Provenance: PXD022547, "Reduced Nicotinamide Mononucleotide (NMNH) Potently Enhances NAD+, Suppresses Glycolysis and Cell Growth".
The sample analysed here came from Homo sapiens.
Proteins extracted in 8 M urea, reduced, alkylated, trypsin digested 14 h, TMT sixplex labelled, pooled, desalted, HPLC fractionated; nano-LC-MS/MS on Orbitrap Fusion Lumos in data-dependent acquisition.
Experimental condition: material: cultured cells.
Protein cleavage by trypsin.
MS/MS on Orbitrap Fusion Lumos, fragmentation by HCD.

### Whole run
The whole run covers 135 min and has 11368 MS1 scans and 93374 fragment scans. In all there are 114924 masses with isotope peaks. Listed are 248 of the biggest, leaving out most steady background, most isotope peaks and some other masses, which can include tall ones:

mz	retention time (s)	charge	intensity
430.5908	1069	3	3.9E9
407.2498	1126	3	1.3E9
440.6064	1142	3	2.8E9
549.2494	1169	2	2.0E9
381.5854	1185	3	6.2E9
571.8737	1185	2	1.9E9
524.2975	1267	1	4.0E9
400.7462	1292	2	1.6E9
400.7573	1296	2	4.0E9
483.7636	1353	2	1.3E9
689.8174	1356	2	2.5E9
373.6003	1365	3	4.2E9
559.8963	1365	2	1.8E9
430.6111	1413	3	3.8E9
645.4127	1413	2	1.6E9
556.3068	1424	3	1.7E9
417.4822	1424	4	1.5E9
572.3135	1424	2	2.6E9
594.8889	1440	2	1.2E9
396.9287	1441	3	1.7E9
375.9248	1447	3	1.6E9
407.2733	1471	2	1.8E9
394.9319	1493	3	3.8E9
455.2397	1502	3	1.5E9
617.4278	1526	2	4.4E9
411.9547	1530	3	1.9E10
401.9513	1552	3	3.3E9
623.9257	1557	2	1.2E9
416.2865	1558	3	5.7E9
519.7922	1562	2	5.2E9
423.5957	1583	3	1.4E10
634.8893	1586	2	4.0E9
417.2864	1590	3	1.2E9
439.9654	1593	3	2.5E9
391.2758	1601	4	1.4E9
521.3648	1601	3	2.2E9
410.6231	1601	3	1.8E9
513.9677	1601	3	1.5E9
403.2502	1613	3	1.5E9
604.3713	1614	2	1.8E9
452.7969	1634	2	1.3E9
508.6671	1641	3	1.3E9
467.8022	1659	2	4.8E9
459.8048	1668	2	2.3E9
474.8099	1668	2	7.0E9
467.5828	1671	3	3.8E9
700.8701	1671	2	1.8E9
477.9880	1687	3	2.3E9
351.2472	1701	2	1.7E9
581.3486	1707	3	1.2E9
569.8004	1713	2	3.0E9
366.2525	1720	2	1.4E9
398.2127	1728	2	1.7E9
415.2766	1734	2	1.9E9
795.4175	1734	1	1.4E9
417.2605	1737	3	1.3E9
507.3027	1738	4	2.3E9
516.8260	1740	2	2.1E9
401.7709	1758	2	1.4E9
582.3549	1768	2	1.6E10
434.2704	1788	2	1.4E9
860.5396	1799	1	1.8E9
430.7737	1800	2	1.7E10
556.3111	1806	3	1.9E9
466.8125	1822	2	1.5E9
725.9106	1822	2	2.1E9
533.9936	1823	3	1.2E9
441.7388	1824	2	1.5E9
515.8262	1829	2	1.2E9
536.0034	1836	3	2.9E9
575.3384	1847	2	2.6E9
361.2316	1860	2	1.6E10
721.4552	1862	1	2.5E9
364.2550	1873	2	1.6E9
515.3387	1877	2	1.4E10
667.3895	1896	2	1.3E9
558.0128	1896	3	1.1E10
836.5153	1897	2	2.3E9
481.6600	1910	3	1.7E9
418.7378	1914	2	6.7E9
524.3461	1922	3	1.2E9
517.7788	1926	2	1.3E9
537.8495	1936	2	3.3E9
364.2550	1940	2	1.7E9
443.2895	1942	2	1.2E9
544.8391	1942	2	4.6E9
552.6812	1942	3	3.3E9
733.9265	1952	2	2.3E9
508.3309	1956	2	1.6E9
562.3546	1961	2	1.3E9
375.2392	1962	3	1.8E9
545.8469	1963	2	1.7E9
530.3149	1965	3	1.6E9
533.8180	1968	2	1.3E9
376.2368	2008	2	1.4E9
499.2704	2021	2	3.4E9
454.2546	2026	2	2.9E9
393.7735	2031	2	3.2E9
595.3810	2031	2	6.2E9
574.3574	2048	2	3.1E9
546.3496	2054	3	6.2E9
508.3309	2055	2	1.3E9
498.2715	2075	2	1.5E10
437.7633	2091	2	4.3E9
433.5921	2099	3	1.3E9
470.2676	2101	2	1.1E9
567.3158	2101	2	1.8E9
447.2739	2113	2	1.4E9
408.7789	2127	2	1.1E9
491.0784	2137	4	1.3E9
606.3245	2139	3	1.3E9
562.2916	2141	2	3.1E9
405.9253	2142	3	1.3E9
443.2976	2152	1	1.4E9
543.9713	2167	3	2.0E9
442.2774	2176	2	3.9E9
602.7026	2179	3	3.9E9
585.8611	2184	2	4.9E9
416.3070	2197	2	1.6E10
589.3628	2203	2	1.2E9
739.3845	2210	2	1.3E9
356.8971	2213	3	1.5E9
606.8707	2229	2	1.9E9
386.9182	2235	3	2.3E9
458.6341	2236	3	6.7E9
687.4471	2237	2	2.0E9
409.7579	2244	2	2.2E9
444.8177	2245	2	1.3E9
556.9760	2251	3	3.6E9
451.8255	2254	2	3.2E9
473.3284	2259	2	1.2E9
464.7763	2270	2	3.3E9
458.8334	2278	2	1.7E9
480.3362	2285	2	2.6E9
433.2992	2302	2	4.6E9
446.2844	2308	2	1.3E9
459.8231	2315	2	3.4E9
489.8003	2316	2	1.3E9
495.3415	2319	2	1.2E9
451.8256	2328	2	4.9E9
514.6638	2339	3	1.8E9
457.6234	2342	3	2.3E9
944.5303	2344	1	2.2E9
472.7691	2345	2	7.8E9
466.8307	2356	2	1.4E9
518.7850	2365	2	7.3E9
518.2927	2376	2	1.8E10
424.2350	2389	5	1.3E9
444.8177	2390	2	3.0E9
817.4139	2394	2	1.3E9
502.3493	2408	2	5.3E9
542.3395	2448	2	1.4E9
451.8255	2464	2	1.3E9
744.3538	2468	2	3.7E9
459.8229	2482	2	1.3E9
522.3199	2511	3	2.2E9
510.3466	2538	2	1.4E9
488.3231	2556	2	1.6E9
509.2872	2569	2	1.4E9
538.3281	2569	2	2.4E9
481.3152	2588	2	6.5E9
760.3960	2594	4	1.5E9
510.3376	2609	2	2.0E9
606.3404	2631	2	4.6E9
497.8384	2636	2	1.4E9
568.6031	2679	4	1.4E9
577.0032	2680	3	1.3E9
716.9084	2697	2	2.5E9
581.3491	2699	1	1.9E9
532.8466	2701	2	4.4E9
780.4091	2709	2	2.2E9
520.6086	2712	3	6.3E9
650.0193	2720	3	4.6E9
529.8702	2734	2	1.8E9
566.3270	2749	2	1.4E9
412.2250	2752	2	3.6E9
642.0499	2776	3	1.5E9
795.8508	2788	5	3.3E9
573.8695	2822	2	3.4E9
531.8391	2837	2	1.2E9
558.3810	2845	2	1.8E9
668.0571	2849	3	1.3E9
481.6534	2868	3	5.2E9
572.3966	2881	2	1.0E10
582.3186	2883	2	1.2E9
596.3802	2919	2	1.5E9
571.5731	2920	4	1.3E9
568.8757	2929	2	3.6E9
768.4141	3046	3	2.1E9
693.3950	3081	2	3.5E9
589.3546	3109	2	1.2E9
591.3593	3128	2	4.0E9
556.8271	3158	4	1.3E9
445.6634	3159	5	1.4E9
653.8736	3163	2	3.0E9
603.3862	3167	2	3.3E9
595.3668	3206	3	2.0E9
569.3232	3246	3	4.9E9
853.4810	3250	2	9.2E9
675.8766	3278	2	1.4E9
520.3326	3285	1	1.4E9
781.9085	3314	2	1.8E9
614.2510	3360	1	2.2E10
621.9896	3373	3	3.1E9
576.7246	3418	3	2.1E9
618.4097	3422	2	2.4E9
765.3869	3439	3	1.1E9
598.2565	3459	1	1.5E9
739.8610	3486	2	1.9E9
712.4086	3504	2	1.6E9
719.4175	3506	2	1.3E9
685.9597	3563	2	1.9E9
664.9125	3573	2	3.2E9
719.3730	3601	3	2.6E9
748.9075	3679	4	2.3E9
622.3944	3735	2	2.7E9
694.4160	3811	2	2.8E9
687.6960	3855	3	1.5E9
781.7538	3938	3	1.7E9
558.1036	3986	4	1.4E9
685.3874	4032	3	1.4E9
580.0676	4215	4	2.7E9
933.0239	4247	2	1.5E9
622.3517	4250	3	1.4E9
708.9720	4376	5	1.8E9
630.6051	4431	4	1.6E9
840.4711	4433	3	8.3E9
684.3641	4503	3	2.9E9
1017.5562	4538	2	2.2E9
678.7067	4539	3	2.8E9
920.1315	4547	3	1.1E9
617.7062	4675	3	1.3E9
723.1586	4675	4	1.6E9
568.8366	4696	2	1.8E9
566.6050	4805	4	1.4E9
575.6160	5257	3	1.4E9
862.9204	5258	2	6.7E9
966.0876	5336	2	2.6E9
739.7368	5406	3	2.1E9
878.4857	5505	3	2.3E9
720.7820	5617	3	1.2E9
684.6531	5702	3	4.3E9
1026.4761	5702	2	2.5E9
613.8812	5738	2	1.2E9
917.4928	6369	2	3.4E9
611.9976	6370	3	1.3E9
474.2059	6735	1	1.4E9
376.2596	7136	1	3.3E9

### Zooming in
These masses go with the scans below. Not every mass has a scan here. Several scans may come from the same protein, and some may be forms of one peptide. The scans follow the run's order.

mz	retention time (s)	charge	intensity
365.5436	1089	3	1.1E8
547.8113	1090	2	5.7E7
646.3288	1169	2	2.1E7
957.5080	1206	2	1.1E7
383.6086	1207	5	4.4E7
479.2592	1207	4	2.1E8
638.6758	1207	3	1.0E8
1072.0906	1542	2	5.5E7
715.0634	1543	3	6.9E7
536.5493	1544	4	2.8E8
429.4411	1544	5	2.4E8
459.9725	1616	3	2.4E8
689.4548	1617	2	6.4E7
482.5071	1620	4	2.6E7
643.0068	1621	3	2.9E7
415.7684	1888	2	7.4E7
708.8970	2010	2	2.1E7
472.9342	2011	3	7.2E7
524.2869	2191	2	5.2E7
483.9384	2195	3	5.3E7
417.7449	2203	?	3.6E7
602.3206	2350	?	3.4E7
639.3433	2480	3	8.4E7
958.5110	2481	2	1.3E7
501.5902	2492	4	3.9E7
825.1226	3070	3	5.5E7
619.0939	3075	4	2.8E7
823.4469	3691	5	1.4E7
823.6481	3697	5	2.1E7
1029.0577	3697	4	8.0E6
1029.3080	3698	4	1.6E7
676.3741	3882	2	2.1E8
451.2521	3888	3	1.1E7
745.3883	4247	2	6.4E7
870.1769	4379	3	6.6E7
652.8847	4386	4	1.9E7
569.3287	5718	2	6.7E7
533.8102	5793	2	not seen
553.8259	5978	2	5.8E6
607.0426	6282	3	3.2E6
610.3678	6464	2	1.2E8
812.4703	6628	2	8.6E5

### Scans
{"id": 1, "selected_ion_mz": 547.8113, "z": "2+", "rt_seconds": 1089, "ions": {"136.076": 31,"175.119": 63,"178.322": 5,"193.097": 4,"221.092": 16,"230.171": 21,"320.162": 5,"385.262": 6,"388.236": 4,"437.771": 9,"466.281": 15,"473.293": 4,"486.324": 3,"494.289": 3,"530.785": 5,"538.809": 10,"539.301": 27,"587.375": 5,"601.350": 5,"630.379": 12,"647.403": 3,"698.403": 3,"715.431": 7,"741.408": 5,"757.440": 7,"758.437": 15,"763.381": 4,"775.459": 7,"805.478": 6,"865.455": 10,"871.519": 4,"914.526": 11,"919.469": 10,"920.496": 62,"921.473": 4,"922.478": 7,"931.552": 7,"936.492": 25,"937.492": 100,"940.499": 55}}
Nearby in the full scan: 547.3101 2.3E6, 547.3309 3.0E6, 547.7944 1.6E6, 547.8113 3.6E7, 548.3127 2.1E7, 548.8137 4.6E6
Call: YGVQK(tmt)DR
ID confidence: confident, 99%
Annotation: 175.119 (y1), 920.496 (b6), 136.076 (immonium Y), 539.301 (parent-NH3^2), 230.171 (whole tag), 221.092 (b2), 466.281 (y6^2), 758.437 (y4-NH3), 630.379 (y3-NH3), 914.526 (y6-NH3), 538.809 (parent-H2O^2), 437.771 (y5^2), 775.459 (y4), 931.552 (y6), 805.478 (b5), 601.350 (int(QK(tmt)D)), 320.162 (b3), 388.236 (y4^2), 193.097 (a2), 473.293 (int(K(tmt)D)), 486.324 (int(QK(tmt))), 647.403 (y3)

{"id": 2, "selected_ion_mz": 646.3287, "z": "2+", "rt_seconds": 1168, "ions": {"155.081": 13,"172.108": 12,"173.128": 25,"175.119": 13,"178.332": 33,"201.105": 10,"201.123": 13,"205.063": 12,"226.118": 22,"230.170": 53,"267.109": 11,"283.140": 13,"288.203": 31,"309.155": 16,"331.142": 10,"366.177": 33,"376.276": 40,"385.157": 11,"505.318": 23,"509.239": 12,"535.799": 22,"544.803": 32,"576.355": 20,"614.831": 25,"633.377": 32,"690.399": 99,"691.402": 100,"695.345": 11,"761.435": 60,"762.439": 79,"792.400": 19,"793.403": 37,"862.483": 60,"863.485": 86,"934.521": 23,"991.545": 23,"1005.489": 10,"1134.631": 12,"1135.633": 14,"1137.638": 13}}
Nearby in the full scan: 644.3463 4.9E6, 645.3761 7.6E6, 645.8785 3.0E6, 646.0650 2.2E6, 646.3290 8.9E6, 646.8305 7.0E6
Call: M(ox)GPGATAGGAEK(tmt)
ID confidence: probable, 90%
Competing matches: MGP(ox)GATAGGAEK(tmt) (unlikely, 5%)
Annotation, assuming the first: 690.399 (y5), 761.435 (y6), 862.483 (y7), 230.170 (whole tag), 376.276 (y1), 366.177 (b5-CH4SO), 633.377 (y4), 505.318 (y2), 226.118 (int(PGA)), 576.355 (y3), 283.140 (int(GPGA)), 205.063 (b2)

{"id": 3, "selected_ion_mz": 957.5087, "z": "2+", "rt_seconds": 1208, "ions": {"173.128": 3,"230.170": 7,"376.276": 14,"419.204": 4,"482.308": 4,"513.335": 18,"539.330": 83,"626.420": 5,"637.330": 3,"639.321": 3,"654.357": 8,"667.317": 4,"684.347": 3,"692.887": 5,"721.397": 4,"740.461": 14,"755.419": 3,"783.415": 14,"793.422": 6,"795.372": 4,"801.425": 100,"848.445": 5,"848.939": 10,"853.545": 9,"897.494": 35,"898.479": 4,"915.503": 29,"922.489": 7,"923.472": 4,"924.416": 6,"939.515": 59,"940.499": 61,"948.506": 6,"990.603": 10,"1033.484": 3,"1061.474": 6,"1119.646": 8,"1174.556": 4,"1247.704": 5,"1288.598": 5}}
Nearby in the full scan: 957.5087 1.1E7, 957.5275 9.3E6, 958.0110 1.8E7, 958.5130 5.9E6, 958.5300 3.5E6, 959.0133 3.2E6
Call: TVQGSGHQEHINIHK(tmt)
ID confidence: confident, 99%
Annotation: 513.335 (y2), 376.276 (y1), 740.461 (y4), 990.603 (y6), 848.939 (y13-NH3^2), 853.545 (y5), 1119.646 (y7), 230.170 (whole tag), 948.506 (parent-H2O^2), 1061.474 (b10), 793.422 (y12^2), 924.416 (b9), 692.887 (y9^2), 1247.704 (y8), 626.420 (y3), 1288.598 (b12), 848.445 (y13-H2O^2), 795.372 (b8), 1174.556 (b11), 898.479 (y14-NH3^2), 667.317 (b7), 721.397 (y10^2), 639.321 (a7), 1033.484 (a10), 173.128 (a2)

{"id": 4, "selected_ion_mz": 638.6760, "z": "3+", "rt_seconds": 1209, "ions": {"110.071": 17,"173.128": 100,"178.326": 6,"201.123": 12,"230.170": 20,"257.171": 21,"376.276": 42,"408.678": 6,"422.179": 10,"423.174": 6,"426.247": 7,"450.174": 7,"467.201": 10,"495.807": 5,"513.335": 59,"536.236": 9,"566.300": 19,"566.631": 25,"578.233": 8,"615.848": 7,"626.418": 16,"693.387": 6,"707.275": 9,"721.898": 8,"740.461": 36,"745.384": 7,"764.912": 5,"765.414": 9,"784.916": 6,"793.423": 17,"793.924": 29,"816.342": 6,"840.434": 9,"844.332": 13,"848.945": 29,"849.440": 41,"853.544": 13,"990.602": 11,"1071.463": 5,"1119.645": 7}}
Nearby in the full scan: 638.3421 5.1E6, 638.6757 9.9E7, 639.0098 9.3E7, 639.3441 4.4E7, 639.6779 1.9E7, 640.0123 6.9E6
Same neutral mass as scan 3, in a different charge state and at about the same time. Shared peaks include that scan's y1, y2, y3, y4, y5, y6, y7 and y12^2.
Call: TVQGSGHQEHINIHK(tmt)
ID confidence: confident, 99%
Annotation: 173.128 (a2), 513.335 (y2), 376.276 (y1), 849.440 (y13-NH3^2 13C), 740.461 (y4), 793.924 (y12^2 13C), 848.945 (y13-NH3^2), 257.171 (y2^2), 230.170 (whole tag), 793.423 (y12^2), 110.071 (immonium H), 626.418 (y3), 853.544 (y5), 201.123 (b2), 990.602 (y6), 765.414 (y11^2 13C), 1119.645 (y7), 615.848 (y8-NH3^2), 784.916 (y12-NH3^2), 495.807 (y6^2), 764.912 (y11^2)

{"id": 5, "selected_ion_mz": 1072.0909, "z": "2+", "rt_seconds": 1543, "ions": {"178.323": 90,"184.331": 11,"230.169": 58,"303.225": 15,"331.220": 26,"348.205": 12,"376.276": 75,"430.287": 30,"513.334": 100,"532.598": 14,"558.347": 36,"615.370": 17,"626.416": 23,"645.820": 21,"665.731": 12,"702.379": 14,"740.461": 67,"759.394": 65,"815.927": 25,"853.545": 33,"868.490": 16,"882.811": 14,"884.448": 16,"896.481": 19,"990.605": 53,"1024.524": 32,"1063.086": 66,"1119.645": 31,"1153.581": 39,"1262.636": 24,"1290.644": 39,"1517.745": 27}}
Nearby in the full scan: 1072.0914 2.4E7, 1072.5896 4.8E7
Compared with scan 4, this peptide measures about 229.16 Da heavier. Recurring here: that scan's y1, y2, y3, y4, y5, y6 and y7. Moved by the same mass: that scan's b2 to 430.287.
Call: (tmt)-TVQGSGHQEHINIHK(tmt)
ID confidence: confident, 99%
Annotation: 513.334 (y2), 376.276 (y1), 740.461 (y4), 1063.086 (parent-H2O^2), 759.394 (b12^2), 230.169 (whole tag), 990.605 (y6), 1153.581 (b9), 1290.644 (b10), 558.347 (b3), 853.545 (y5), 1024.524 (b8), 1119.645 (y7), 430.287 (b2), 1517.745 (b12), 331.220 (b1), 815.927 (b13^2), 1262.636 (a10), 626.416 (y3), 645.820 (b10^2), 896.481 (b7), 615.370 (b4), 884.448 (b14^2), 303.225 (a1)

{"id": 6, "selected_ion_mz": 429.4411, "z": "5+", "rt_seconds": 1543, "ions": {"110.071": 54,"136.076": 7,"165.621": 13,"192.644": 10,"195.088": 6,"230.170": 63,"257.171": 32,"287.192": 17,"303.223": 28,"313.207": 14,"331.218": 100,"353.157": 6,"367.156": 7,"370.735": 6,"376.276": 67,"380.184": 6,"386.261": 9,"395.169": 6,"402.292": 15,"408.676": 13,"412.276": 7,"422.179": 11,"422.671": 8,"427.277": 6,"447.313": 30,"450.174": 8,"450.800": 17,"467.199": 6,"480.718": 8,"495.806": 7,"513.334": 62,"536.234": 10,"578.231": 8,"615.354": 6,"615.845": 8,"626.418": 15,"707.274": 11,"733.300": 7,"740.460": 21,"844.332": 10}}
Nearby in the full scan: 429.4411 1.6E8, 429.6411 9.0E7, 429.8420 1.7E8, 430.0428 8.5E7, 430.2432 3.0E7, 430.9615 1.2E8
The same neutral mass as scan 5, in a different charge state and at about the same time. Shared peaks include scan 5's b1, y1, y2, y3 and y4.
Call: (tmt)-TVQGSGHQEHINIHK(tmt)
ID confidence: confident, 99%
Annotation: 331.218 (b1), 376.276 (y1), 230.170 (whole tag), 513.334 (y2), 110.071 (immonium H), 257.171 (y2^2), 303.223 (a1), 740.460 (y4), 402.292 (a2), 626.418 (y3), 615.845 (y8-NH3^2), 412.276 (b2-H2O), 495.806 (y6^2), 427.277 (y5^2), 395.169 (int(HQE)), 195.088 (int(GH)), 370.735 (y4^2), 615.354 (y8-H2O^2)

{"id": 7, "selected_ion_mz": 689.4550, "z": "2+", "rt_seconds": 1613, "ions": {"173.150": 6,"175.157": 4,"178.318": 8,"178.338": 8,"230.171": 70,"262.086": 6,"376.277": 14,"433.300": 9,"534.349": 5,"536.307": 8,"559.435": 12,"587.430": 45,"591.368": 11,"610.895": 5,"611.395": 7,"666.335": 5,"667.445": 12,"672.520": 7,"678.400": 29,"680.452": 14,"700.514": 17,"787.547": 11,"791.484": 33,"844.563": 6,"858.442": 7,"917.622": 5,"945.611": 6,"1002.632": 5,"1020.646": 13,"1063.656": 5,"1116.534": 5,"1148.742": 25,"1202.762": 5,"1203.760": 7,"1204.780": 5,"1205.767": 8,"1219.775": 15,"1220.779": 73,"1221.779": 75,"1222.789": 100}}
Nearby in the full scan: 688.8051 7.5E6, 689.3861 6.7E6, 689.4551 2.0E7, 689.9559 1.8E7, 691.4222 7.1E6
Call: (tmt)-K(tmt)ISGTGK(tmt)
ID confidence: confident, 99%
Annotation: 230.171 (whole tag), 587.430 (b1), 791.484 (y6), 678.400 (y5), 700.514 (b2), 680.452 (parent-H2O^2), 376.277 (y1), 559.435 (a1), 787.547 (b3), 591.368 (y4), 433.300 (y2), 672.520 (a2), 945.611 (b5), 844.563 (b4), 1002.632 (b6), 917.622 (a5), 534.349 (y3)

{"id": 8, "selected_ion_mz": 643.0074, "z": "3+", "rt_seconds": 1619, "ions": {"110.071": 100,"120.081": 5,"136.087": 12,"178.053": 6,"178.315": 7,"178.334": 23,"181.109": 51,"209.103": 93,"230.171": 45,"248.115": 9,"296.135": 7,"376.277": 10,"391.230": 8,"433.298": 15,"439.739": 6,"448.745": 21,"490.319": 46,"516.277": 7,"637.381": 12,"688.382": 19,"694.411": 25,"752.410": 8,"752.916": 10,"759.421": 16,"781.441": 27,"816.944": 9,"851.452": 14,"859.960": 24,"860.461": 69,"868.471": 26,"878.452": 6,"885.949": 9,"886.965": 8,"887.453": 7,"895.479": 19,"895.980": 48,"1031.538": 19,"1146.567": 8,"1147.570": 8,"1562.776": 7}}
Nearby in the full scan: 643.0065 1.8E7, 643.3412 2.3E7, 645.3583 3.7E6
Call: HASQK(tmt)DYSSGFGGK(tmt)
ID confidence: confident, 99%
Annotation: 110.071 (immonium H), 209.103 (b2), 181.109 (a2), 490.319 (y3), 230.171 (whole tag), 868.471 (y7), 694.411 (y5), 859.960 (y12^2), 448.745 (b6^2), 1031.538 (y8), 895.479 (y13^2), 688.382 (int(SQK(tmt)D)), 433.298 (y2), 851.452 (y7-NH3), 637.381 (y4), 752.916 (y10^2 13C), 376.277 (y1), 1147.570 (b8 13C), 752.410 (y10^2), 1146.567 (b8), 391.230 (b5^2), 886.965 (y13-NH3^2), 516.277 (y8^2), 296.135 (b3), 439.739 (b6-H2O^2), 120.081 (immonium F)

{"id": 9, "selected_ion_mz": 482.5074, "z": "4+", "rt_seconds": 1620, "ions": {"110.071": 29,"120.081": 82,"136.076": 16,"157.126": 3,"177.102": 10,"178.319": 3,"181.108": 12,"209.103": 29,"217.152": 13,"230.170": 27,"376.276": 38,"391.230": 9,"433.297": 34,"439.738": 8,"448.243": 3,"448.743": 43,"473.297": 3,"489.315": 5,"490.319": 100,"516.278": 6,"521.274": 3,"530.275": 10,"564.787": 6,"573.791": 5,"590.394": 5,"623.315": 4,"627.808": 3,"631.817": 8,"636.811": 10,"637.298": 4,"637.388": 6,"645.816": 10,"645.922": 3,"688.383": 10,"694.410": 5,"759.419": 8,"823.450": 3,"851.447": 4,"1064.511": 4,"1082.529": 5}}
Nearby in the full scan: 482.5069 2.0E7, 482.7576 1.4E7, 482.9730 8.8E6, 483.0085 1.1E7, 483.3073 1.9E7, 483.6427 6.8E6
Same neutral mass as scan 8, at another charge and at about the same time. Shared peaks include that scan's b2, b5^2, b6^2, y1, y2, y3, y4 and y5.
Call: HASQK(tmt)DYSSGFGGK(tmt)
ID confidence: confident, 99%
Annotation: 490.319 (y3), 120.081 (immonium F), 448.743 (b6^2), 376.276 (y1), 433.297 (y2), 209.103 (b2), 110.071 (immonium H), 230.170 (whole tag), 136.076 (immonium Y), 217.152 (y2^2), 181.108 (a2), 688.383 (int(SQK(tmt)D)), 636.811 (b10-H2O^2), 645.816 (b10^2), 530.275 (b7^2), 391.230 (b5^2), 439.738 (b6-H2O^2), 564.787 (b8-H2O^2), 637.388 (y4), 573.791 (b8^2), 694.410 (y5), 851.447 (y7-NH3), 637.298 (b10-NH3^2), 448.243 (y13^4), 521.274 (b7-H2O^2), 473.297 (y3-NH3)

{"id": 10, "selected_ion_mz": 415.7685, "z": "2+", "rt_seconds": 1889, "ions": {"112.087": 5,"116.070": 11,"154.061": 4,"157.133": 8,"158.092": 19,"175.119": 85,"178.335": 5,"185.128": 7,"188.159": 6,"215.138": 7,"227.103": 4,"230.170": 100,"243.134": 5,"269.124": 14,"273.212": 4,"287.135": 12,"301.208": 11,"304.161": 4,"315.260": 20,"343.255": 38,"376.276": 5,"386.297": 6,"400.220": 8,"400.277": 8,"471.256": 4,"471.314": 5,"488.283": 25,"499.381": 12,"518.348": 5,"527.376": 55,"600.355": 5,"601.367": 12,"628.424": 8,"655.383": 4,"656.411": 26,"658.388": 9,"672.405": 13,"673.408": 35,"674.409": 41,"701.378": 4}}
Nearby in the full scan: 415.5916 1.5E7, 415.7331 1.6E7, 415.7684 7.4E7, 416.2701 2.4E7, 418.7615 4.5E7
Call: no peptide assigned

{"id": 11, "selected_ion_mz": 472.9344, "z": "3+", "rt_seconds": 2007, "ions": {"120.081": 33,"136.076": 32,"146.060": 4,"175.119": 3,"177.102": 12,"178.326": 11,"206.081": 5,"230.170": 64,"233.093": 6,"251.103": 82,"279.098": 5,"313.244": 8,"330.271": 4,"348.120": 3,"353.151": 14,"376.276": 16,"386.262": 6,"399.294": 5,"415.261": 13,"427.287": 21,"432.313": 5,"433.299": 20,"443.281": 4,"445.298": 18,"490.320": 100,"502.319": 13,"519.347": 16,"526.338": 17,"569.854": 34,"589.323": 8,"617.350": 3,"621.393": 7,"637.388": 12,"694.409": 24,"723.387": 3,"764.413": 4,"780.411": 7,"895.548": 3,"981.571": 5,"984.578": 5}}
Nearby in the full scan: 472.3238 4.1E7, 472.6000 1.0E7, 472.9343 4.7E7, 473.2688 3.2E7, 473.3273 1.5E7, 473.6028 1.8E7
Call: DYSK(tmt)GFGGK(tmt)
ID confidence: confident, 99%
Annotation: 490.320 (y3), 251.103 (a2), 230.170 (whole tag), 569.854 (y7^2), 120.081 (immonium F), 136.076 (immonium Y), 694.409 (y5), 427.287 (int(SK(tmt)-H2O)), 433.299 (y2), 445.298 (int(SK(tmt))), 526.338 (y6^2), 376.276 (y1), 502.319 (int(SK(tmt)G)), 637.388 (y4), 780.411 (b5), 279.098 (b2), 723.387 (b4), 348.120 (b3-H2O)

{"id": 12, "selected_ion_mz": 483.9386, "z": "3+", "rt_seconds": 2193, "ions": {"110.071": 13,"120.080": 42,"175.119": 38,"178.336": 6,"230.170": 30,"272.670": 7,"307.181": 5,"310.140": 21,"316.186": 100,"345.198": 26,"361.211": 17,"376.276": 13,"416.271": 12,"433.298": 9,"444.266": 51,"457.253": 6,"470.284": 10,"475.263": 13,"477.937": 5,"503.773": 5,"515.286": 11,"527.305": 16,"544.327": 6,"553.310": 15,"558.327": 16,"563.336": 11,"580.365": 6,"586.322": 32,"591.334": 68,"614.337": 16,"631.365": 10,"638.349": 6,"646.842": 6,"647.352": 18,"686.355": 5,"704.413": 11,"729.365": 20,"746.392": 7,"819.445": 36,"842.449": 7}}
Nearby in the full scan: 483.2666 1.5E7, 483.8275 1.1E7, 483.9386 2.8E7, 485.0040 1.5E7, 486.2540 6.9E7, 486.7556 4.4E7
Call: (tmt)-DVFIDSGGVRR
ID confidence: confident, 99%
Annotation: 316.186 (y6^2), 591.334 (b3), 444.266 (b2), 120.080 (immonium F), 175.119 (y1), 819.445 (b5), 230.170 (whole tag), 345.198 (b1), 729.365 (y7-NH3), 614.337 (y6-NH3), 527.305 (y5-NH3), 553.310 (y10^2), 416.271 (a2), 704.413 (b4), 563.336 (a3), 470.284 (y4-NH3), 631.365 (y6), 272.670 (y5^2), 746.392 (y7), 842.449 (y8-NH3), 544.327 (y5), 638.349 (b10^2), 477.937 (parent-H2O^3), 503.773 (y9^2), 307.181 (y6-H2O^2)

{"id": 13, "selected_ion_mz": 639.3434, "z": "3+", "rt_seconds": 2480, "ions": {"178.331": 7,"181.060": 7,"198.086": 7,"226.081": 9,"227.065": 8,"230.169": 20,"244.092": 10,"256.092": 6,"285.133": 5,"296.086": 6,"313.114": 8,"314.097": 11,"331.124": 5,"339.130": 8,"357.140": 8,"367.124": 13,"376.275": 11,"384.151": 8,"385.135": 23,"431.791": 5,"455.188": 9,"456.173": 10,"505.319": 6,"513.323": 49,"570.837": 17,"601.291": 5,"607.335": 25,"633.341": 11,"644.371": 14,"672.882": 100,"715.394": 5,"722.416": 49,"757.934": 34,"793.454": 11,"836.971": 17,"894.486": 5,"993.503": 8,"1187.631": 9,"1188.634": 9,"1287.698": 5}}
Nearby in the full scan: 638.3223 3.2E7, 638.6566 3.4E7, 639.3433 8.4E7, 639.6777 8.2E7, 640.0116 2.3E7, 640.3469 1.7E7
Call: QDSAAVGFDYK(tmt)EK(tmt)
ID confidence: confident, 99%
Annotation: 672.882 (y7^2), 513.323 (y4^2), 722.416 (y8^2), 757.934 (y9^2), 385.135 (b4-NH3), 230.169 (whole tag), 570.837 (y5^2), 836.971 (y11^2), 644.371 (y6^2), 376.275 (y1), 314.097 (b3-NH3), 633.341 (parent-H2O^3), 793.454 (y10^2), 456.173 (b5-NH3), 244.092 (b2), 455.188 (b5-H2O), 226.081 (b2-H2O), 313.114 (b3-H2O), 384.151 (b4-H2O), 227.065 (b2-NH3), 505.319 (y2), 431.791 (y3^2), 894.486 (y12^2), 331.124 (b3)

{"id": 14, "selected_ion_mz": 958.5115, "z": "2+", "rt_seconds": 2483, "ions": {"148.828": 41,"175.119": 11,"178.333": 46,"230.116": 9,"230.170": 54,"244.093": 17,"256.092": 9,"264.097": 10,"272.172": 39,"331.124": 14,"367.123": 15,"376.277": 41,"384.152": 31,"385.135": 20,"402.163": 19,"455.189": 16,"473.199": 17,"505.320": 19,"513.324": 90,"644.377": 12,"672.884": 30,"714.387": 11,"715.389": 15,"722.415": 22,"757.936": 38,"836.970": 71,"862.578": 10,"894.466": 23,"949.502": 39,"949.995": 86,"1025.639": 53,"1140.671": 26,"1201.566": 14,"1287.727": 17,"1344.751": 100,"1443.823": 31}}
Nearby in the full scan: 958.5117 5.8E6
The same neutral mass as scan 13, at another charge and at about the same time. Recurring here: that scan's b3, y1, y2, y6^2, y7^2, y8^2, y9^2 and y11^2.
Call: QDSAAVGFDYK(tmt)EK(tmt)
ID confidence: confident, 99%
Annotation: 1344.751 (y7), 949.995 (parent-NH3^2), 836.970 (y11^2), 230.170 (whole tag), 1025.639 (y4), 376.277 (y1), 949.502 (parent-H2O^2), 757.936 (y9^2), 1443.823 (y8), 384.152 (b4-H2O), 672.884 (y7^2), 1140.671 (y5), 722.415 (y8^2), 385.135 (b4-NH3), 505.320 (y2), 402.163 (b4), 473.199 (b5), 1287.727 (y6), 244.093 (b2), 455.189 (b5-H2O), 331.124 (b3), 644.377 (y6^2), 862.578 (y3)

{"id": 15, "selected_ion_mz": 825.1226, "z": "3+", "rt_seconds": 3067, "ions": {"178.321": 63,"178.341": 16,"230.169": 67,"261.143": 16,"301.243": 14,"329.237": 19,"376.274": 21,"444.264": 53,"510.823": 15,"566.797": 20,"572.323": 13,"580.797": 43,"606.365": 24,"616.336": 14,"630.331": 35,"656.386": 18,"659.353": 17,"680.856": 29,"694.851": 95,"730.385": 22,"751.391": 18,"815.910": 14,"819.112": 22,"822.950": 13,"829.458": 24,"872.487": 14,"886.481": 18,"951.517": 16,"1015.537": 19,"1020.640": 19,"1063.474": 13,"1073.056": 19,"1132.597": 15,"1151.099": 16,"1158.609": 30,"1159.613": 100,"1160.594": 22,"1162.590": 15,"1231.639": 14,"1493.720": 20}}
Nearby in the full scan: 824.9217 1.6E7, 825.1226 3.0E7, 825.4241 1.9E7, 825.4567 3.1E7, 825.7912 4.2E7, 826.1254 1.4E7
Call: (tmt)-VDQSAVGFEYQGK(tmt)TEK(tmt)
ID confidence: confident, 99%
Annotation: 230.169 (whole tag), 444.264 (b2), 606.365 (y3), 829.458 (b6), 730.385 (b5), 819.112 (parent-H2O^3), 376.274 (y1), 1020.640 (y5), 1073.056 (y15^2), 329.237 (b1), 656.386 (y7^2), 886.481 (b7), 659.353 (b4), 951.517 (y13^2), 1162.590 (b9), 510.823 (y5^2), 301.243 (a1), 872.487 (y11^2), 572.323 (b3), 822.950 (y10^2)

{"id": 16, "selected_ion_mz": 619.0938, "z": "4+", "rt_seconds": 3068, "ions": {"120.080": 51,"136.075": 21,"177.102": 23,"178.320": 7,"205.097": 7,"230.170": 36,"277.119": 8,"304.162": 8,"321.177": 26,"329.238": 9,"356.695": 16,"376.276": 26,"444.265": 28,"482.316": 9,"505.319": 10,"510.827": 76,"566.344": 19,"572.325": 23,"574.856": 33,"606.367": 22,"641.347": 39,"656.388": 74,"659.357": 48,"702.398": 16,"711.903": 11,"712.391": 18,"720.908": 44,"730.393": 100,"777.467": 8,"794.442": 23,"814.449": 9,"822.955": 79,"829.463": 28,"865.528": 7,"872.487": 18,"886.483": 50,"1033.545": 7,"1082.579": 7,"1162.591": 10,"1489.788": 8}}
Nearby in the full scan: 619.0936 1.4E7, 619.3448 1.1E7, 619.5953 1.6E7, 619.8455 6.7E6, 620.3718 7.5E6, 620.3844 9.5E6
Same neutral mass as scan 15, at another charge and at about the same time. The peaks in common include that scan's b7, b9, y1, y3, y5^2, y7^2, y10^2 and y11^2.
Call: (tmt)-VDQSAVGFEYQGK(tmt)TEK(tmt)
ID confidence: confident, 99%
Annotation: 730.393 (b5), 822.955 (y10^2), 510.827 (y5^2), 656.388 (y7^2), 120.080 (immonium F), 886.483 (b7), 659.357 (b4), 720.908 (y8^2), 641.347 (b4-H2O), 230.170 (whole tag), 574.856 (y6^2), 444.265 (b2), 829.463 (b6), 376.276 (y1), 794.442 (y9^2), 572.325 (b3), 177.102 (int(GF-CO)), 606.367 (y3), 136.075 (immonium Y), 566.344 (y6-NH3^2), 872.487 (y11^2), 702.398 (a5), 711.903 (y8-H2O^2), 505.319 (y2), 1162.591 (b9), 482.316 (y4^2), 329.238 (b1), 277.119 (int(FE)), 205.097 (int(GF)), 1033.545 (b8)

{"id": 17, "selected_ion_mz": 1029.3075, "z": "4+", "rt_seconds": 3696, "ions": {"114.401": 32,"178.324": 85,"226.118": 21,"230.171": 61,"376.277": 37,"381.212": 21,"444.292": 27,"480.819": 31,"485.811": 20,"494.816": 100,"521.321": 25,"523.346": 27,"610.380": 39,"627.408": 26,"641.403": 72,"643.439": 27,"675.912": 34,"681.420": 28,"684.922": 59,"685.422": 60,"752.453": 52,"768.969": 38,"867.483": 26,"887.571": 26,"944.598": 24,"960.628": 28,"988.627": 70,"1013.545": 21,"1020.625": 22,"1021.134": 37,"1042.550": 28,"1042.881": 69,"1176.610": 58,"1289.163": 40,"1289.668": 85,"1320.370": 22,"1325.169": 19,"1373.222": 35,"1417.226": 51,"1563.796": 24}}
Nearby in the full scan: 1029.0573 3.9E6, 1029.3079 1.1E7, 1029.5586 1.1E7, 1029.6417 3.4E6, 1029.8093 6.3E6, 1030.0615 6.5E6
Call: (tmt)-AK(tmt)TQTPPVSPAPQPTEERLPSSPVYEDAASFK(tmt) selected as M+1
ID confidence: probable, 90%
Annotation: 494.816 (b5^2), 1289.668 (y21^2 13C), 641.403 (b8^2), 988.627 (b5), 1042.881 (y27^3 13C), 230.171 (whole tag), 685.422 (b9^2 13C), 684.922 (b9^2), 1176.610 (y19^2), 752.453 (y5), 1289.163 (y21^2), 610.380 (y3), 768.969 (b11^2), 376.277 (y1), 1373.222 (y23^2), 675.912 (b9-H2O^2), 960.628 (a5), 1042.550 (y27^3), 681.420 (y4), 444.292 (b4^2), 523.346 (y2), 867.483 (y6), 887.571 (b4), 226.118 (int(PQ)), 485.811 (b5-H2O^2)

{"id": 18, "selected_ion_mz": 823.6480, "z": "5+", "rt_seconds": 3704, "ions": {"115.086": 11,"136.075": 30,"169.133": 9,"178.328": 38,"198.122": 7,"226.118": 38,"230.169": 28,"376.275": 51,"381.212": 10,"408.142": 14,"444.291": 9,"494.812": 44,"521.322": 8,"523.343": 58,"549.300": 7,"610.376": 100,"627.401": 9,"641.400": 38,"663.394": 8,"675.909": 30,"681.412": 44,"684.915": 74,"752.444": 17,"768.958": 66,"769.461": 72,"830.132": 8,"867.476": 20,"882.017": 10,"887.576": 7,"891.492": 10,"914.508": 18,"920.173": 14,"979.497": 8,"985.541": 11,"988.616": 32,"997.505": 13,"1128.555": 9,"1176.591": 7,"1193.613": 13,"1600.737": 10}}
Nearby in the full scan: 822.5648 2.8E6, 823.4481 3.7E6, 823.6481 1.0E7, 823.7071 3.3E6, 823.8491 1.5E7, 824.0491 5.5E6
Call: (tmt)-AK(tmt)TQTPPVSPAPQPTEERLPSSPVYEDAASFK(tmt) selected as M+1
ID confidence: probable, 90%
Annotation: 610.376 (y3), 684.915 (b9^2), 769.461 (b11^2 13C), 768.958 (b11^2), 523.343 (y2), 376.275 (y1), 494.812 (b5^2), 681.412 (y4), 226.118 (int(PQ)), 641.400 (b8^2), 988.616 (b5), 136.075 (immonium Y), 675.909 (b9-H2O^2), 230.169 (whole tag), 867.476 (y6), 752.444 (y5), 920.173 (b22^3), 408.142 (int(YED)), 985.541 (b24^3), 381.212 (int(PPVS)), 444.291 (b4^2), 979.497 (y7-NH3), 887.576 (b4), 1176.591 (y19^2), 198.122 (int(PQ-CO)), 549.300 (int(PPVSPA))

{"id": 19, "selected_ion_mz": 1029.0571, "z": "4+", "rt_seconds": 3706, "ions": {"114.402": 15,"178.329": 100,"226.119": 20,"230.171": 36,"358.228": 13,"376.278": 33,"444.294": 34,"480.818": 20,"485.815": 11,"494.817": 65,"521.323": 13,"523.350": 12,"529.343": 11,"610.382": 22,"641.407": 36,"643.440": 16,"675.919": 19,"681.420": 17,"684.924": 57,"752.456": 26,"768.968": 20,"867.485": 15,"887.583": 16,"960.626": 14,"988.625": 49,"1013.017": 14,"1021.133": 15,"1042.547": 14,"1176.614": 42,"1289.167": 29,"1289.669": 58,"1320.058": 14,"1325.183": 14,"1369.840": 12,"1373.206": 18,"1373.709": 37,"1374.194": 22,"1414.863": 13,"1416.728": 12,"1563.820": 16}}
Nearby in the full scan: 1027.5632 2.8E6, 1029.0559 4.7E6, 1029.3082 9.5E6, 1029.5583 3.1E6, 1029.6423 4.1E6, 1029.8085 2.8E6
Call: (tmt)-AK(tmt)TQTPPVSPAPQPTEERLPSSPVYEDAASFK(tmt)
ID confidence: probable, 90%
Annotation: 494.817 (b5^2), 1289.669 (y21^2 13C), 684.924 (b9^2), 988.625 (b5), 1176.614 (y19^2), 1373.709 (y23^2 13C), 230.171 (whole tag), 641.407 (b8^2), 444.294 (b4^2), 376.278 (y1), 1289.167 (y21^2), 752.456 (y5), 610.382 (y3), 226.119 (int(PQ)), 768.968 (b11^2), 675.919 (b9-H2O^2), 1373.206 (y23^2), 681.420 (y4), 887.583 (b4), 867.485 (y6), 1042.547 (y27^3), 1416.728 (y24^2), 523.350 (y2), 485.815 (b5-H2O^2)

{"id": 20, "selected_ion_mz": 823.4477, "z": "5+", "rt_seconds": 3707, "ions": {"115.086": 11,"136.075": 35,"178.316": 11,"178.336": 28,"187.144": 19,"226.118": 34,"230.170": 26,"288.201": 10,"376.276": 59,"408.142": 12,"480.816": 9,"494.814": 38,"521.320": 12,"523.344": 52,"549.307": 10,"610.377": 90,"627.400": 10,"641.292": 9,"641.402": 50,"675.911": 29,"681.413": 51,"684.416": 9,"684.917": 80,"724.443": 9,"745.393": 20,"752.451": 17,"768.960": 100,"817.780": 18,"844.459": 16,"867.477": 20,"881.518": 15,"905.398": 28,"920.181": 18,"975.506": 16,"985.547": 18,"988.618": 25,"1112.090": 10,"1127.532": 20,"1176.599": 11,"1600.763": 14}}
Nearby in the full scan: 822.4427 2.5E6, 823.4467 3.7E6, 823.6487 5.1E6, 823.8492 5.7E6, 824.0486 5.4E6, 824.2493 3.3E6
The same neutral mass as scan 19, at another charge and at about the same time. Recurring here: scan 19's b11^2, y1, y2, y3, y4, y5, y6 and y19^2.
Call: (tmt)-AK(tmt)TQTPPVSPAPQPTEERLPSSPVYEDAASFK(tmt)
ID confidence: probable, 90%
Annotation: 768.960 (b11^2), 610.377 (y3), 684.917 (b9^2), 376.276 (y1), 523.344 (y2), 681.413 (y4), 641.402 (b8^2), 494.814 (b5^2), 136.075 (immonium Y), 226.118 (int(PQ)), 675.911 (b9-H2O^2), 230.170 (whole tag), 988.618 (b5), 867.477 (y6), 985.547 (b24^3), 920.181 (b22^3), 752.451 (y5), 881.518 (b13^2), 408.142 (int(YED)), 1176.599 (y19^2), 549.307 (int(PPVSPA)), 724.443 (b10-H2O^2)

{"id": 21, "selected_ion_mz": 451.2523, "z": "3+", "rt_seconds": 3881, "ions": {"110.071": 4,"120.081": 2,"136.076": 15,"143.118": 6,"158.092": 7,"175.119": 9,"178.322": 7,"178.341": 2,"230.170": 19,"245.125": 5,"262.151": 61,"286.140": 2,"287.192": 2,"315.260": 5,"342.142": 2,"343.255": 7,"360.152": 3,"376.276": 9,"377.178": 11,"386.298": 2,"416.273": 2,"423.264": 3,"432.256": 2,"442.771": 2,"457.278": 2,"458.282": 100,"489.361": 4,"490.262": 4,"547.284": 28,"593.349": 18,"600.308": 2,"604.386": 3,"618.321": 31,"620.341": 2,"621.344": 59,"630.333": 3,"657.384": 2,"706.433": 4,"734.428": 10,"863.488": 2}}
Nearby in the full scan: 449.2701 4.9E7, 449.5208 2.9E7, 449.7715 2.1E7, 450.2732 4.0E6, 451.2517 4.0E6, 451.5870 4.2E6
Call: (tmt)-IDYIAGLDSR
ID confidence: confident, 99%
Annotation: 458.282 (b2), 262.151 (y2), 621.344 (b3), 618.321 (y6), 547.284 (y5), 230.170 (whole tag), 593.349 (a3), 136.076 (immonium Y), 377.178 (y3), 734.428 (b4), 175.119 (y1), 158.092 (y1-NH3), 343.255 (b1), 315.260 (a1), 245.125 (y2-NH3), 706.433 (a4), 490.262 (y4), 360.152 (y3-NH3), 286.140 (int(GLD)), 600.308 (y6-H2O)

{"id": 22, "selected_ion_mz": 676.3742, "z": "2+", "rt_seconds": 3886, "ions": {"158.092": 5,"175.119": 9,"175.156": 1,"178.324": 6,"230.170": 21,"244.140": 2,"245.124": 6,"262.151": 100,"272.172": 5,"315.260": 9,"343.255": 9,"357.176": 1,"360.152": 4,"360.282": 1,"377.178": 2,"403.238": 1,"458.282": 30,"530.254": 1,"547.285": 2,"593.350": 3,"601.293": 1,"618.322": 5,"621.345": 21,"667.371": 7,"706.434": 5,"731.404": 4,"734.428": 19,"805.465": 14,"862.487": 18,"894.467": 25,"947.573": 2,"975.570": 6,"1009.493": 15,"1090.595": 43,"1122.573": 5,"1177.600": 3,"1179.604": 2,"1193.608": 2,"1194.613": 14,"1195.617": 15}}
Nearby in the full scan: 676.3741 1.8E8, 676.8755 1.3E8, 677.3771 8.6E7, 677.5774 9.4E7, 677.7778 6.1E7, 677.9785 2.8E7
Same neutral mass as scan 21, at another charge and at about the same time. Shared peaks include that scan's b2, b3, b4, y1, y2, y3, y5 and y6.
Call: (tmt)-IDYIAGLDSR
ID confidence: confident, 99%
Annotation: 262.151 (y2), 1090.595 (b8), 458.282 (b2), 894.467 (y8), 230.170 (whole tag), 621.345 (b3), 734.428 (b4), 862.487 (b6), 1009.493 (y9), 805.465 (b5), 175.119 (y1), 315.260 (a1), 343.255 (b1), 667.371 (parent-H2O^2), 245.124 (y2-NH3), 975.570 (b7), 706.434 (a4), 158.092 (y1-NH3), 618.322 (y6), 731.404 (y7), 360.152 (y3-NH3), 593.350 (a3), 947.573 (a7), 547.285 (y5), 244.140 (y2-H2O), 377.178 (y3), 530.254 (y5-NH3), 357.176 (int(AGLD)), 601.293 (y6-NH3)

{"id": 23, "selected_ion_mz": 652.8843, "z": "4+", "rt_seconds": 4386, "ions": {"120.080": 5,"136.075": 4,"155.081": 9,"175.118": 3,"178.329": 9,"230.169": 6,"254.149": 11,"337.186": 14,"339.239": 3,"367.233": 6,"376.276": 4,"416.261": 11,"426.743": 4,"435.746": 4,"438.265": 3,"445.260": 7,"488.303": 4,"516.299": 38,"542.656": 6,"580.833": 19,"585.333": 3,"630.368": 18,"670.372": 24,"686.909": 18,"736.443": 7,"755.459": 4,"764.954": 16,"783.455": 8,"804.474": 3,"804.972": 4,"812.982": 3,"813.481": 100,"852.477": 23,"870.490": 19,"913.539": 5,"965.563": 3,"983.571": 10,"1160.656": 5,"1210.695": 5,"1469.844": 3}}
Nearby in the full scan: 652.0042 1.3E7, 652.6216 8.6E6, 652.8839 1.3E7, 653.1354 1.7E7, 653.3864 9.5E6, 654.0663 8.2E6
Call: (tmt)-SQAPGISLPGVLVGNK(tmt)TDLAGR
ID confidence: confident, 99%
Annotation: 813.481 (y14^2), 516.299 (b3), 670.372 (b5), 852.477 (b7-H2O), 870.490 (b7), 580.833 (y9^2), 686.909 (y11^2), 630.368 (y10^2), 764.954 (y13^2), 416.261 (y4), 254.149 (int(PGV)), 983.571 (b8), 155.081 (int(PG)), 783.455 (b6), 445.260 (b2), 736.443 (y12^2), 542.656 (y14^3), 367.233 (int(LPGV)), 230.169 (whole tag), 1160.656 (y9), 913.539 (y16^2), 488.303 (a3), 755.459 (a6), 804.972 (y14-NH3^2), 175.118 (y1), 804.474 (y14-H2O^2), 965.563 (b8-H2O)

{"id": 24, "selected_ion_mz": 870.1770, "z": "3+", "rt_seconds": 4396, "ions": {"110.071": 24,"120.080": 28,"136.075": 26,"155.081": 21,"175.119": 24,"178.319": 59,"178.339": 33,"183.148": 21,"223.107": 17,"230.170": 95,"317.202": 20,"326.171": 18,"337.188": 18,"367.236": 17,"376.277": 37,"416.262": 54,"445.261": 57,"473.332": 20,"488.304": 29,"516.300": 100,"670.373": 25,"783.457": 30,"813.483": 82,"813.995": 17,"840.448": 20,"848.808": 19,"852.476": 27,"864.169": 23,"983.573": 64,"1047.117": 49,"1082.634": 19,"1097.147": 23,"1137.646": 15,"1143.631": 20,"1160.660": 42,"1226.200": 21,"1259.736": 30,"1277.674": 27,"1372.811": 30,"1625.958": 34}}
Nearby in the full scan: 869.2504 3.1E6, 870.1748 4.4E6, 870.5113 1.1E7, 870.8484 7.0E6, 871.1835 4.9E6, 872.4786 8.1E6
The same neutral mass as scan 23, in a different charge state and at about the same time. Shared peaks include that scan's b3, b5, b6, b8, y1, y4, y9 and y14^2.
Call: (tmt)-SQAPGISLPGVLVGNK(tmt)TDLAGR
ID confidence: confident, 99%
Annotation: 516.300 (b3), 230.170 (whole tag), 813.483 (y14^2), 983.573 (b8), 445.261 (b2), 416.262 (y4), 1047.117 (y19^2), 1160.660 (y9), 1625.958 (y14), 783.457 (b6), 1259.736 (y10), 1372.811 (y11), 488.304 (a3), 852.476 (b7-H2O), 670.373 (b5), 175.119 (y1), 1097.147 (b18^2), 864.169 (parent-H2O^3), 155.081 (int(PG)), 317.202 (b1), 1143.631 (y9-NH3), 1082.634 (y20^2), 367.236 (int(LPGV)), 1137.646 (b10)

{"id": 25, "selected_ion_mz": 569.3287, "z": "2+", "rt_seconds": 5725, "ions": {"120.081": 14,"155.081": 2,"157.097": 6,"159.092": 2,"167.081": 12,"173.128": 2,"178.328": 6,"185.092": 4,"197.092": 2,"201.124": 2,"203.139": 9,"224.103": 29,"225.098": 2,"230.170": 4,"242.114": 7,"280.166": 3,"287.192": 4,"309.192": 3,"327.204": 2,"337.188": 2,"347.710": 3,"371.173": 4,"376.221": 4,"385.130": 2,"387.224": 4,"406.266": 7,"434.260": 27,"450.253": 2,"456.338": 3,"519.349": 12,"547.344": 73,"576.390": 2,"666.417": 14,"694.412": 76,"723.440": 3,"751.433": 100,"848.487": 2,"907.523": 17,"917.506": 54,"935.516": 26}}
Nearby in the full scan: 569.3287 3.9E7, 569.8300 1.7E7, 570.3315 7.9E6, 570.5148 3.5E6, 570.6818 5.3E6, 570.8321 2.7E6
Call: (tmt)-GFLFGPSLA
ID confidence: confident, 99%
Annotation: 751.433 (b5), 694.412 (b4), 547.344 (b3), 917.506 (b7-H2O), 224.103 (int(GPS-H2O)), 434.260 (b2), 935.516 (b7), 907.523 (a7), 666.417 (a4), 120.081 (immonium F), 167.081 (int(PS-H2O)), 519.349 (a3), 203.139 (y2), 242.114 (int(GPS)), 406.266 (a2), 157.097 (int(PS-CO)), 185.092 (int(PS)), 230.170 (whole tag), 287.192 (b1), 387.224 (y4), 723.440 (a5), 155.081 (int(GP)), 848.487 (b6), 173.128 (int(SL-CO)), 201.124 (int(SL))

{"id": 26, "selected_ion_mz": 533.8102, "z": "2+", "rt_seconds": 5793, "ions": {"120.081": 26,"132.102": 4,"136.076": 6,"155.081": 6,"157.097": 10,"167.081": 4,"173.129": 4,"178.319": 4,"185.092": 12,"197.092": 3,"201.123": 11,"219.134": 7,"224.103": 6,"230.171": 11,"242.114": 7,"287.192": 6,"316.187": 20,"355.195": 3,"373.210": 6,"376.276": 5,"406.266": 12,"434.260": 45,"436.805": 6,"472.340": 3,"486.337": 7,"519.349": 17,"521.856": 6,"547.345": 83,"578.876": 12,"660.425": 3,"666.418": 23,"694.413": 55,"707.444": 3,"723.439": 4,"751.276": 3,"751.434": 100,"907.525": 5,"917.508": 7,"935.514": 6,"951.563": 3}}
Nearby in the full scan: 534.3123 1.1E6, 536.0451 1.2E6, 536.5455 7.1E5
Relative to scan 25, this peptide measures about 71.04 Da lighter. Shared peaks include that scan's b1, b2, b3, b4, b5 and b7. Shifted by that mass: that scan's y2 to 132.102 (y1 here), y4 to 316.187 (y3 here).
Call: (tmt)-GFLFGPSL
ID confidence: confident, 99%
Annotation: 751.434 (b5), 547.345 (b3), 694.413 (b4), 434.260 (b2), 120.081 (immonium F), 666.418 (a4), 316.187 (y3), 519.349 (a3), 406.266 (a2), 185.092 (int(PS)), 201.123 (y2-H2O), 230.171 (whole tag), 157.097 (int(PS-CO)), 219.134 (y2), 242.114 (int(GPS)), 917.508 (b7-H2O), 224.103 (int(GPS-H2O)), 155.081 (int(GP)), 935.514 (b7), 373.210 (y4), 287.192 (b1), 907.525 (a7), 723.439 (a5), 167.081 (int(PS-H2O)), 132.102 (y1), 355.195 (y4-H2O)

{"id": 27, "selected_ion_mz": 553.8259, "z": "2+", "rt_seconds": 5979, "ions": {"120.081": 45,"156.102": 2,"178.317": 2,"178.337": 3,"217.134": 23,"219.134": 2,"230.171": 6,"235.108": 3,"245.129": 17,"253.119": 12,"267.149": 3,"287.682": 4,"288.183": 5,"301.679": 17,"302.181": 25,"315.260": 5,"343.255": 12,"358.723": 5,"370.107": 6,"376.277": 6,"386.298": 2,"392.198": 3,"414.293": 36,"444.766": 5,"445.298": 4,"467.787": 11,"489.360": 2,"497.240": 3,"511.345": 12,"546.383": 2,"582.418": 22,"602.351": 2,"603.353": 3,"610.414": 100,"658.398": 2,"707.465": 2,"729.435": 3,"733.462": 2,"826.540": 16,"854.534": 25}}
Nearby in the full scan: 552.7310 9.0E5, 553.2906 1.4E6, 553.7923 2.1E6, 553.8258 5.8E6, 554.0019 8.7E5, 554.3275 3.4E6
Call: (tmt)-LAPVPFFS
ID confidence: confident, 98%
Annotation: 610.414 (b4), 120.081 (immonium F), 414.293 (b2), 854.534 (b6), 217.134 (int(PF-CO)), 582.418 (a4), 245.129 (int(PF)), 826.540 (a6), 343.255 (b1), 511.345 (b3), 253.119 (y2), 230.171 (whole tag), 315.260 (a1), 497.240 (y4), 235.108 (y2-H2O), 392.198 (int(PFF)), 386.298 (a2), 707.465 (b5)

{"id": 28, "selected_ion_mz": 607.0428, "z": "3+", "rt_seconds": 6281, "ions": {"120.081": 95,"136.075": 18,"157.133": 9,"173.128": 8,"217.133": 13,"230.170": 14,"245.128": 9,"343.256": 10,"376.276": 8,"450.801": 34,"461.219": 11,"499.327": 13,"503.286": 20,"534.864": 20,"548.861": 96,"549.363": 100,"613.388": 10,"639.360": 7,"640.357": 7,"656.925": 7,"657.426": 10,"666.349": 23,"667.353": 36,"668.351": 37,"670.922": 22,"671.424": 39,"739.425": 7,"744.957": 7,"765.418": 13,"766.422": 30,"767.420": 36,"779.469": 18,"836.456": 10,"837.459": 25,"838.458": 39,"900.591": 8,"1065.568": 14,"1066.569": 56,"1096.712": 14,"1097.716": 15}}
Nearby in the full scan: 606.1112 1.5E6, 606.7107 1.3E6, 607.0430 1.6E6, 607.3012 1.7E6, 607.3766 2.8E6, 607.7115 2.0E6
Call: (tmt)-EK(tmt)LAPVPFFSLL
ID confidence: possible, 40%
Competing matches: none of these (possible, 60%)
Annotation: 549.363 (b6^2 13C), 548.861 (b6^2), 120.081 (immonium F), 450.801 (b4^2), 670.922 (b8^2), 1097.716 (b6 13C), 230.170 (whole tag), 1096.712 (b6), 499.327 (b5^2), 900.591 (b4)

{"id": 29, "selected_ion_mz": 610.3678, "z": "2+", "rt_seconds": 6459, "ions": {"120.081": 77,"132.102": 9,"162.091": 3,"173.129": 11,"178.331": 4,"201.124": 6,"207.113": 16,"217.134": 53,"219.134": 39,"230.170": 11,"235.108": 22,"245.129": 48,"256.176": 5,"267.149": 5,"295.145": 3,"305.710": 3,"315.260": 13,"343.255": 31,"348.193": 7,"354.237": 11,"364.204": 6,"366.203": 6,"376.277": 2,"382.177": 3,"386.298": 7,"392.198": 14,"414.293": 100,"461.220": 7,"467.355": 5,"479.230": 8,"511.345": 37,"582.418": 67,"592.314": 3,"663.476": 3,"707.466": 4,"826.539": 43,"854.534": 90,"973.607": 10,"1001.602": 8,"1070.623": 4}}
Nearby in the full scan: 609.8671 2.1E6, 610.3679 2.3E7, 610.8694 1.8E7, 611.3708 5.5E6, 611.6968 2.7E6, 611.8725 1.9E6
Relative to scan 27, the neutral mass is about 113.08 Da heavier. The peaks in common include that scan's b1, b2, b3, b5 and b6. Shifted by that mass: that scan's y2 to 366.203 (y3 here).
Call: (tmt)-LAPVPFFSL
ID confidence: confident, 99%
Annotation: 414.293 (b2), 854.534 (b6), 120.081 (immonium F), 217.134 (int(PF-CO)), 245.129 (int(PF)), 826.539 (a6), 219.134 (y2), 511.345 (b3), 343.255 (b1), 235.108 (int(FS)), 207.113 (int(FS-CO)), 392.198 (int(PFF)), 315.260 (a1), 230.170 (whole tag), 973.607 (a7), 132.102 (y1), 479.230 (int(PFFS)), 1001.602 (b7), 348.193 (y3-H2O), 386.298 (a2), 201.124 (y2-H2O), 366.203 (y3), 267.149 (int(FF-CO)), 1070.623 (b8-H2O), 707.466 (b5), 592.314 (y5-H2O), 382.177 (int(FFS)), 295.145 (int(FF))

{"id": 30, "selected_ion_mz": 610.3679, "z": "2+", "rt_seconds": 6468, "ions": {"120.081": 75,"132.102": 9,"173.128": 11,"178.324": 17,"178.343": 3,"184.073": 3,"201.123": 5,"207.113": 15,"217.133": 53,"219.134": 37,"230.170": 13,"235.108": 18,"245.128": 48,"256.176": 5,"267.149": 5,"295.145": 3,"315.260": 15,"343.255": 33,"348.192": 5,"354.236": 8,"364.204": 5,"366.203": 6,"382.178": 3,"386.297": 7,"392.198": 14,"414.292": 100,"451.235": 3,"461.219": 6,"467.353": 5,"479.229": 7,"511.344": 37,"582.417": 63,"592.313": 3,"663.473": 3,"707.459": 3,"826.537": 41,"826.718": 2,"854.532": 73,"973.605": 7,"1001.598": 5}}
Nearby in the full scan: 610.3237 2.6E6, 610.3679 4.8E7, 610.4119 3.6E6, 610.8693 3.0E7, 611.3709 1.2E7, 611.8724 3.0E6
Same precursor as scan 29 and at about the same time. Recurring here: scan 29's b2, b3, b5, b6, b7, y1, y2 and y3.
Call: (tmt)-LAPVPFFSL
ID confidence: confident, 99%
Annotation: 414.292 (b2), 120.081 (immonium F), 854.532 (b6), 217.133 (int(PF-CO)), 245.128 (int(PF)), 826.537 (a6), 511.344 (b3), 219.134 (y2), 343.255 (b1), 235.108 (int(FS)), 207.113 (int(FS-CO)), 315.260 (a1), 392.198 (int(PFF)), 230.170 (whole tag), 132.102 (y1), 386.297 (a2), 973.605 (a7), 479.229 (int(PFFS)), 366.203 (y3), 348.192 (y3-H2O), 201.123 (y2-H2O), 1001.598 (b7), 267.149 (int(FF-CO)), 707.459 (b5), 382.178 (int(FFS)), 295.145 (int(FF)), 592.313 (y5-H2O)

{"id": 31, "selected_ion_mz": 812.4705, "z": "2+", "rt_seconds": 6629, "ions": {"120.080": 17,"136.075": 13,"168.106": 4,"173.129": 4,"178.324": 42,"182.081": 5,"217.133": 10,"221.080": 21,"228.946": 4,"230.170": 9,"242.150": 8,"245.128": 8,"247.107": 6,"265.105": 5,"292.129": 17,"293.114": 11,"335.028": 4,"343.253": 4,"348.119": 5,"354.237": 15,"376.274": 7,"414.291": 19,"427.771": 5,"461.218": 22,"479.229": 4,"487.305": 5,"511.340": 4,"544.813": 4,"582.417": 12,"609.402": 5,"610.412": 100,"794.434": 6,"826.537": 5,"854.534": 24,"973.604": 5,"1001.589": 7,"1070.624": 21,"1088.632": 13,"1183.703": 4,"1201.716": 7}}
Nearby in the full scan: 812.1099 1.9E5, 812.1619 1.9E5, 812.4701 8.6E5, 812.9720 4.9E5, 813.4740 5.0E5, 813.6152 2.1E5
Compared with scan 30, this peptide measures about 404.21 Da heavier. The peaks in common include scan 30's b1, b2, b3 and b6.
Call: (tmt)-LAPVPFFSLLQY
ID confidence: confident, 99%
Annotation: 610.412 (b4), 854.534 (b6), 1070.624 (b8-H2O), 414.291 (b2), 120.080 (immonium F), 292.129 (y2-H2O), 136.075 (immonium Y), 1088.632 (b8), 582.417 (a4), 293.114 (y2-NH3), 217.133 (int(PF-CO)), 230.170 (whole tag), 245.128 (int(PF)), 242.150 (int(LQ)), 1201.716 (b9), 182.081 (y1), 826.537 (a6), 479.229 (int(PFFS)), 343.253 (b1), 1183.703 (b9-H2O), 511.340 (b3)

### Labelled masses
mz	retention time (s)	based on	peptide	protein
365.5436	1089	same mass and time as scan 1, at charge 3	YGVQK(tmt)DR	CTTN
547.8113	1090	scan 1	YGVQK(tmt)DR	CTTN
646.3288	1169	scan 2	M(ox)GPGATAGGAEK(tmt) (site uncertain)	RAB1A
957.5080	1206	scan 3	TVQGSGHQEHINIHK(tmt)	CTTN
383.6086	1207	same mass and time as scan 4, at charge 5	TVQGSGHQEHINIHK(tmt)	CTTN
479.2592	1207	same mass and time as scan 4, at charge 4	TVQGSGHQEHINIHK(tmt)	CTTN
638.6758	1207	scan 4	TVQGSGHQEHINIHK(tmt)	CTTN
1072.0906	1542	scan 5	(tmt)-TVQGSGHQEHINIHK(tmt)	CTTN
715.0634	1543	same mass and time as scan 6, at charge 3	(tmt)-TVQGSGHQEHINIHK(tmt)	CTTN
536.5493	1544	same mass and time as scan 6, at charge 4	(tmt)-TVQGSGHQEHINIHK(tmt)	CTTN
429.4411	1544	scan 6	(tmt)-TVQGSGHQEHINIHK(tmt)	CTTN
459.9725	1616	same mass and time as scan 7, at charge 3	(tmt)-K(tmt)ISGTGK(tmt)	NOP58
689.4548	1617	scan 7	(tmt)-K(tmt)ISGTGK(tmt)	NOP58
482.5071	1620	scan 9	HASQK(tmt)DYSSGFGGK(tmt)	CTTN
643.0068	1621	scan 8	HASQK(tmt)DYSSGFGGK(tmt)	CTTN
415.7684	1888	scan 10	unassigned	-
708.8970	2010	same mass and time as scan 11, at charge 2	DYSK(tmt)GFGGK(tmt)	CTTN
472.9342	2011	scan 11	DYSK(tmt)GFGGK(tmt)	CTTN
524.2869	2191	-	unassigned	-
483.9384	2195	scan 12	(tmt)-DVFIDSGGVRR	QNG1
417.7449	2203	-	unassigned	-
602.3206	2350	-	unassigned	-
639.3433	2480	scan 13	QDSAAVGFDYK(tmt)EK(tmt)	CTTN
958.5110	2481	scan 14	QDSAAVGFDYK(tmt)EK(tmt)	CTTN
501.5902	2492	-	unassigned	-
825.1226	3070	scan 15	(tmt)-VDQSAVGFEYQGK(tmt)TEK(tmt)	CTTN
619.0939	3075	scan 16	(tmt)-VDQSAVGFEYQGK(tmt)TEK(tmt)	CTTN
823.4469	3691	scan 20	(tmt)-AK(tmt)TQTPPVSPAPQPTEERLPSSPVYEDAASFK(tmt)	CTTN
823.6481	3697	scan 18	(tmt)-AK(tmt)TQTPPVSPAPQPTEERLPSSPVYEDAASFK(tmt) selected as M+1	CTTN
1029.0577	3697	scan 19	(tmt)-AK(tmt)TQTPPVSPAPQPTEERLPSSPVYEDAASFK(tmt)	CTTN
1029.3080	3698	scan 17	(tmt)-AK(tmt)TQTPPVSPAPQPTEERLPSSPVYEDAASFK(tmt) selected as M+1	CTTN
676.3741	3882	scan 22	(tmt)-IDYIAGLDSR	APRT
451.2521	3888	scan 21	(tmt)-IDYIAGLDSR	APRT
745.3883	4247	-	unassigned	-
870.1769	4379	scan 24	(tmt)-SQAPGISLPGVLVGNK(tmt)TDLAGR	IFT27
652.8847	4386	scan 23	(tmt)-SQAPGISLPGVLVGNK(tmt)TDLAGR	IFT27
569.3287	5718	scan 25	(tmt)-GFLFGPSLA	APRT
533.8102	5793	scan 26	(tmt)-GFLFGPSL	APRT
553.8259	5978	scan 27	(tmt)-LAPVPFFS	APRT
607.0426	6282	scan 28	(tmt)-EK(tmt)LAPVPFFSLL (only a guess)	APRT, if the peptide is right
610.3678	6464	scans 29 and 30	(tmt)-LAPVPFFSL	APRT
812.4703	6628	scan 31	(tmt)-LAPVPFFSLLQY	APRT

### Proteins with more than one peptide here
- Scans 1, 3, 4, 5, 6, 8, 9, 11, 13, 14, 15, 16, 17, 18, 19 and 20: 7 peptides of Src substrate cortactin (CTTN, Q14247). These scans cover residues 43-57, 132-161, 190-198, 280-292, 310-316 and 397-428 of its 550 residues.
- Scans 21, 22, 25, 26, 27, 29, 30 and 31: 6 peptides of Adenine phosphoribosyltransferase (APRT, P07741). These scans cover residues 58-76 and 168-179 of its 180 residues. Scan 28 may belong here too.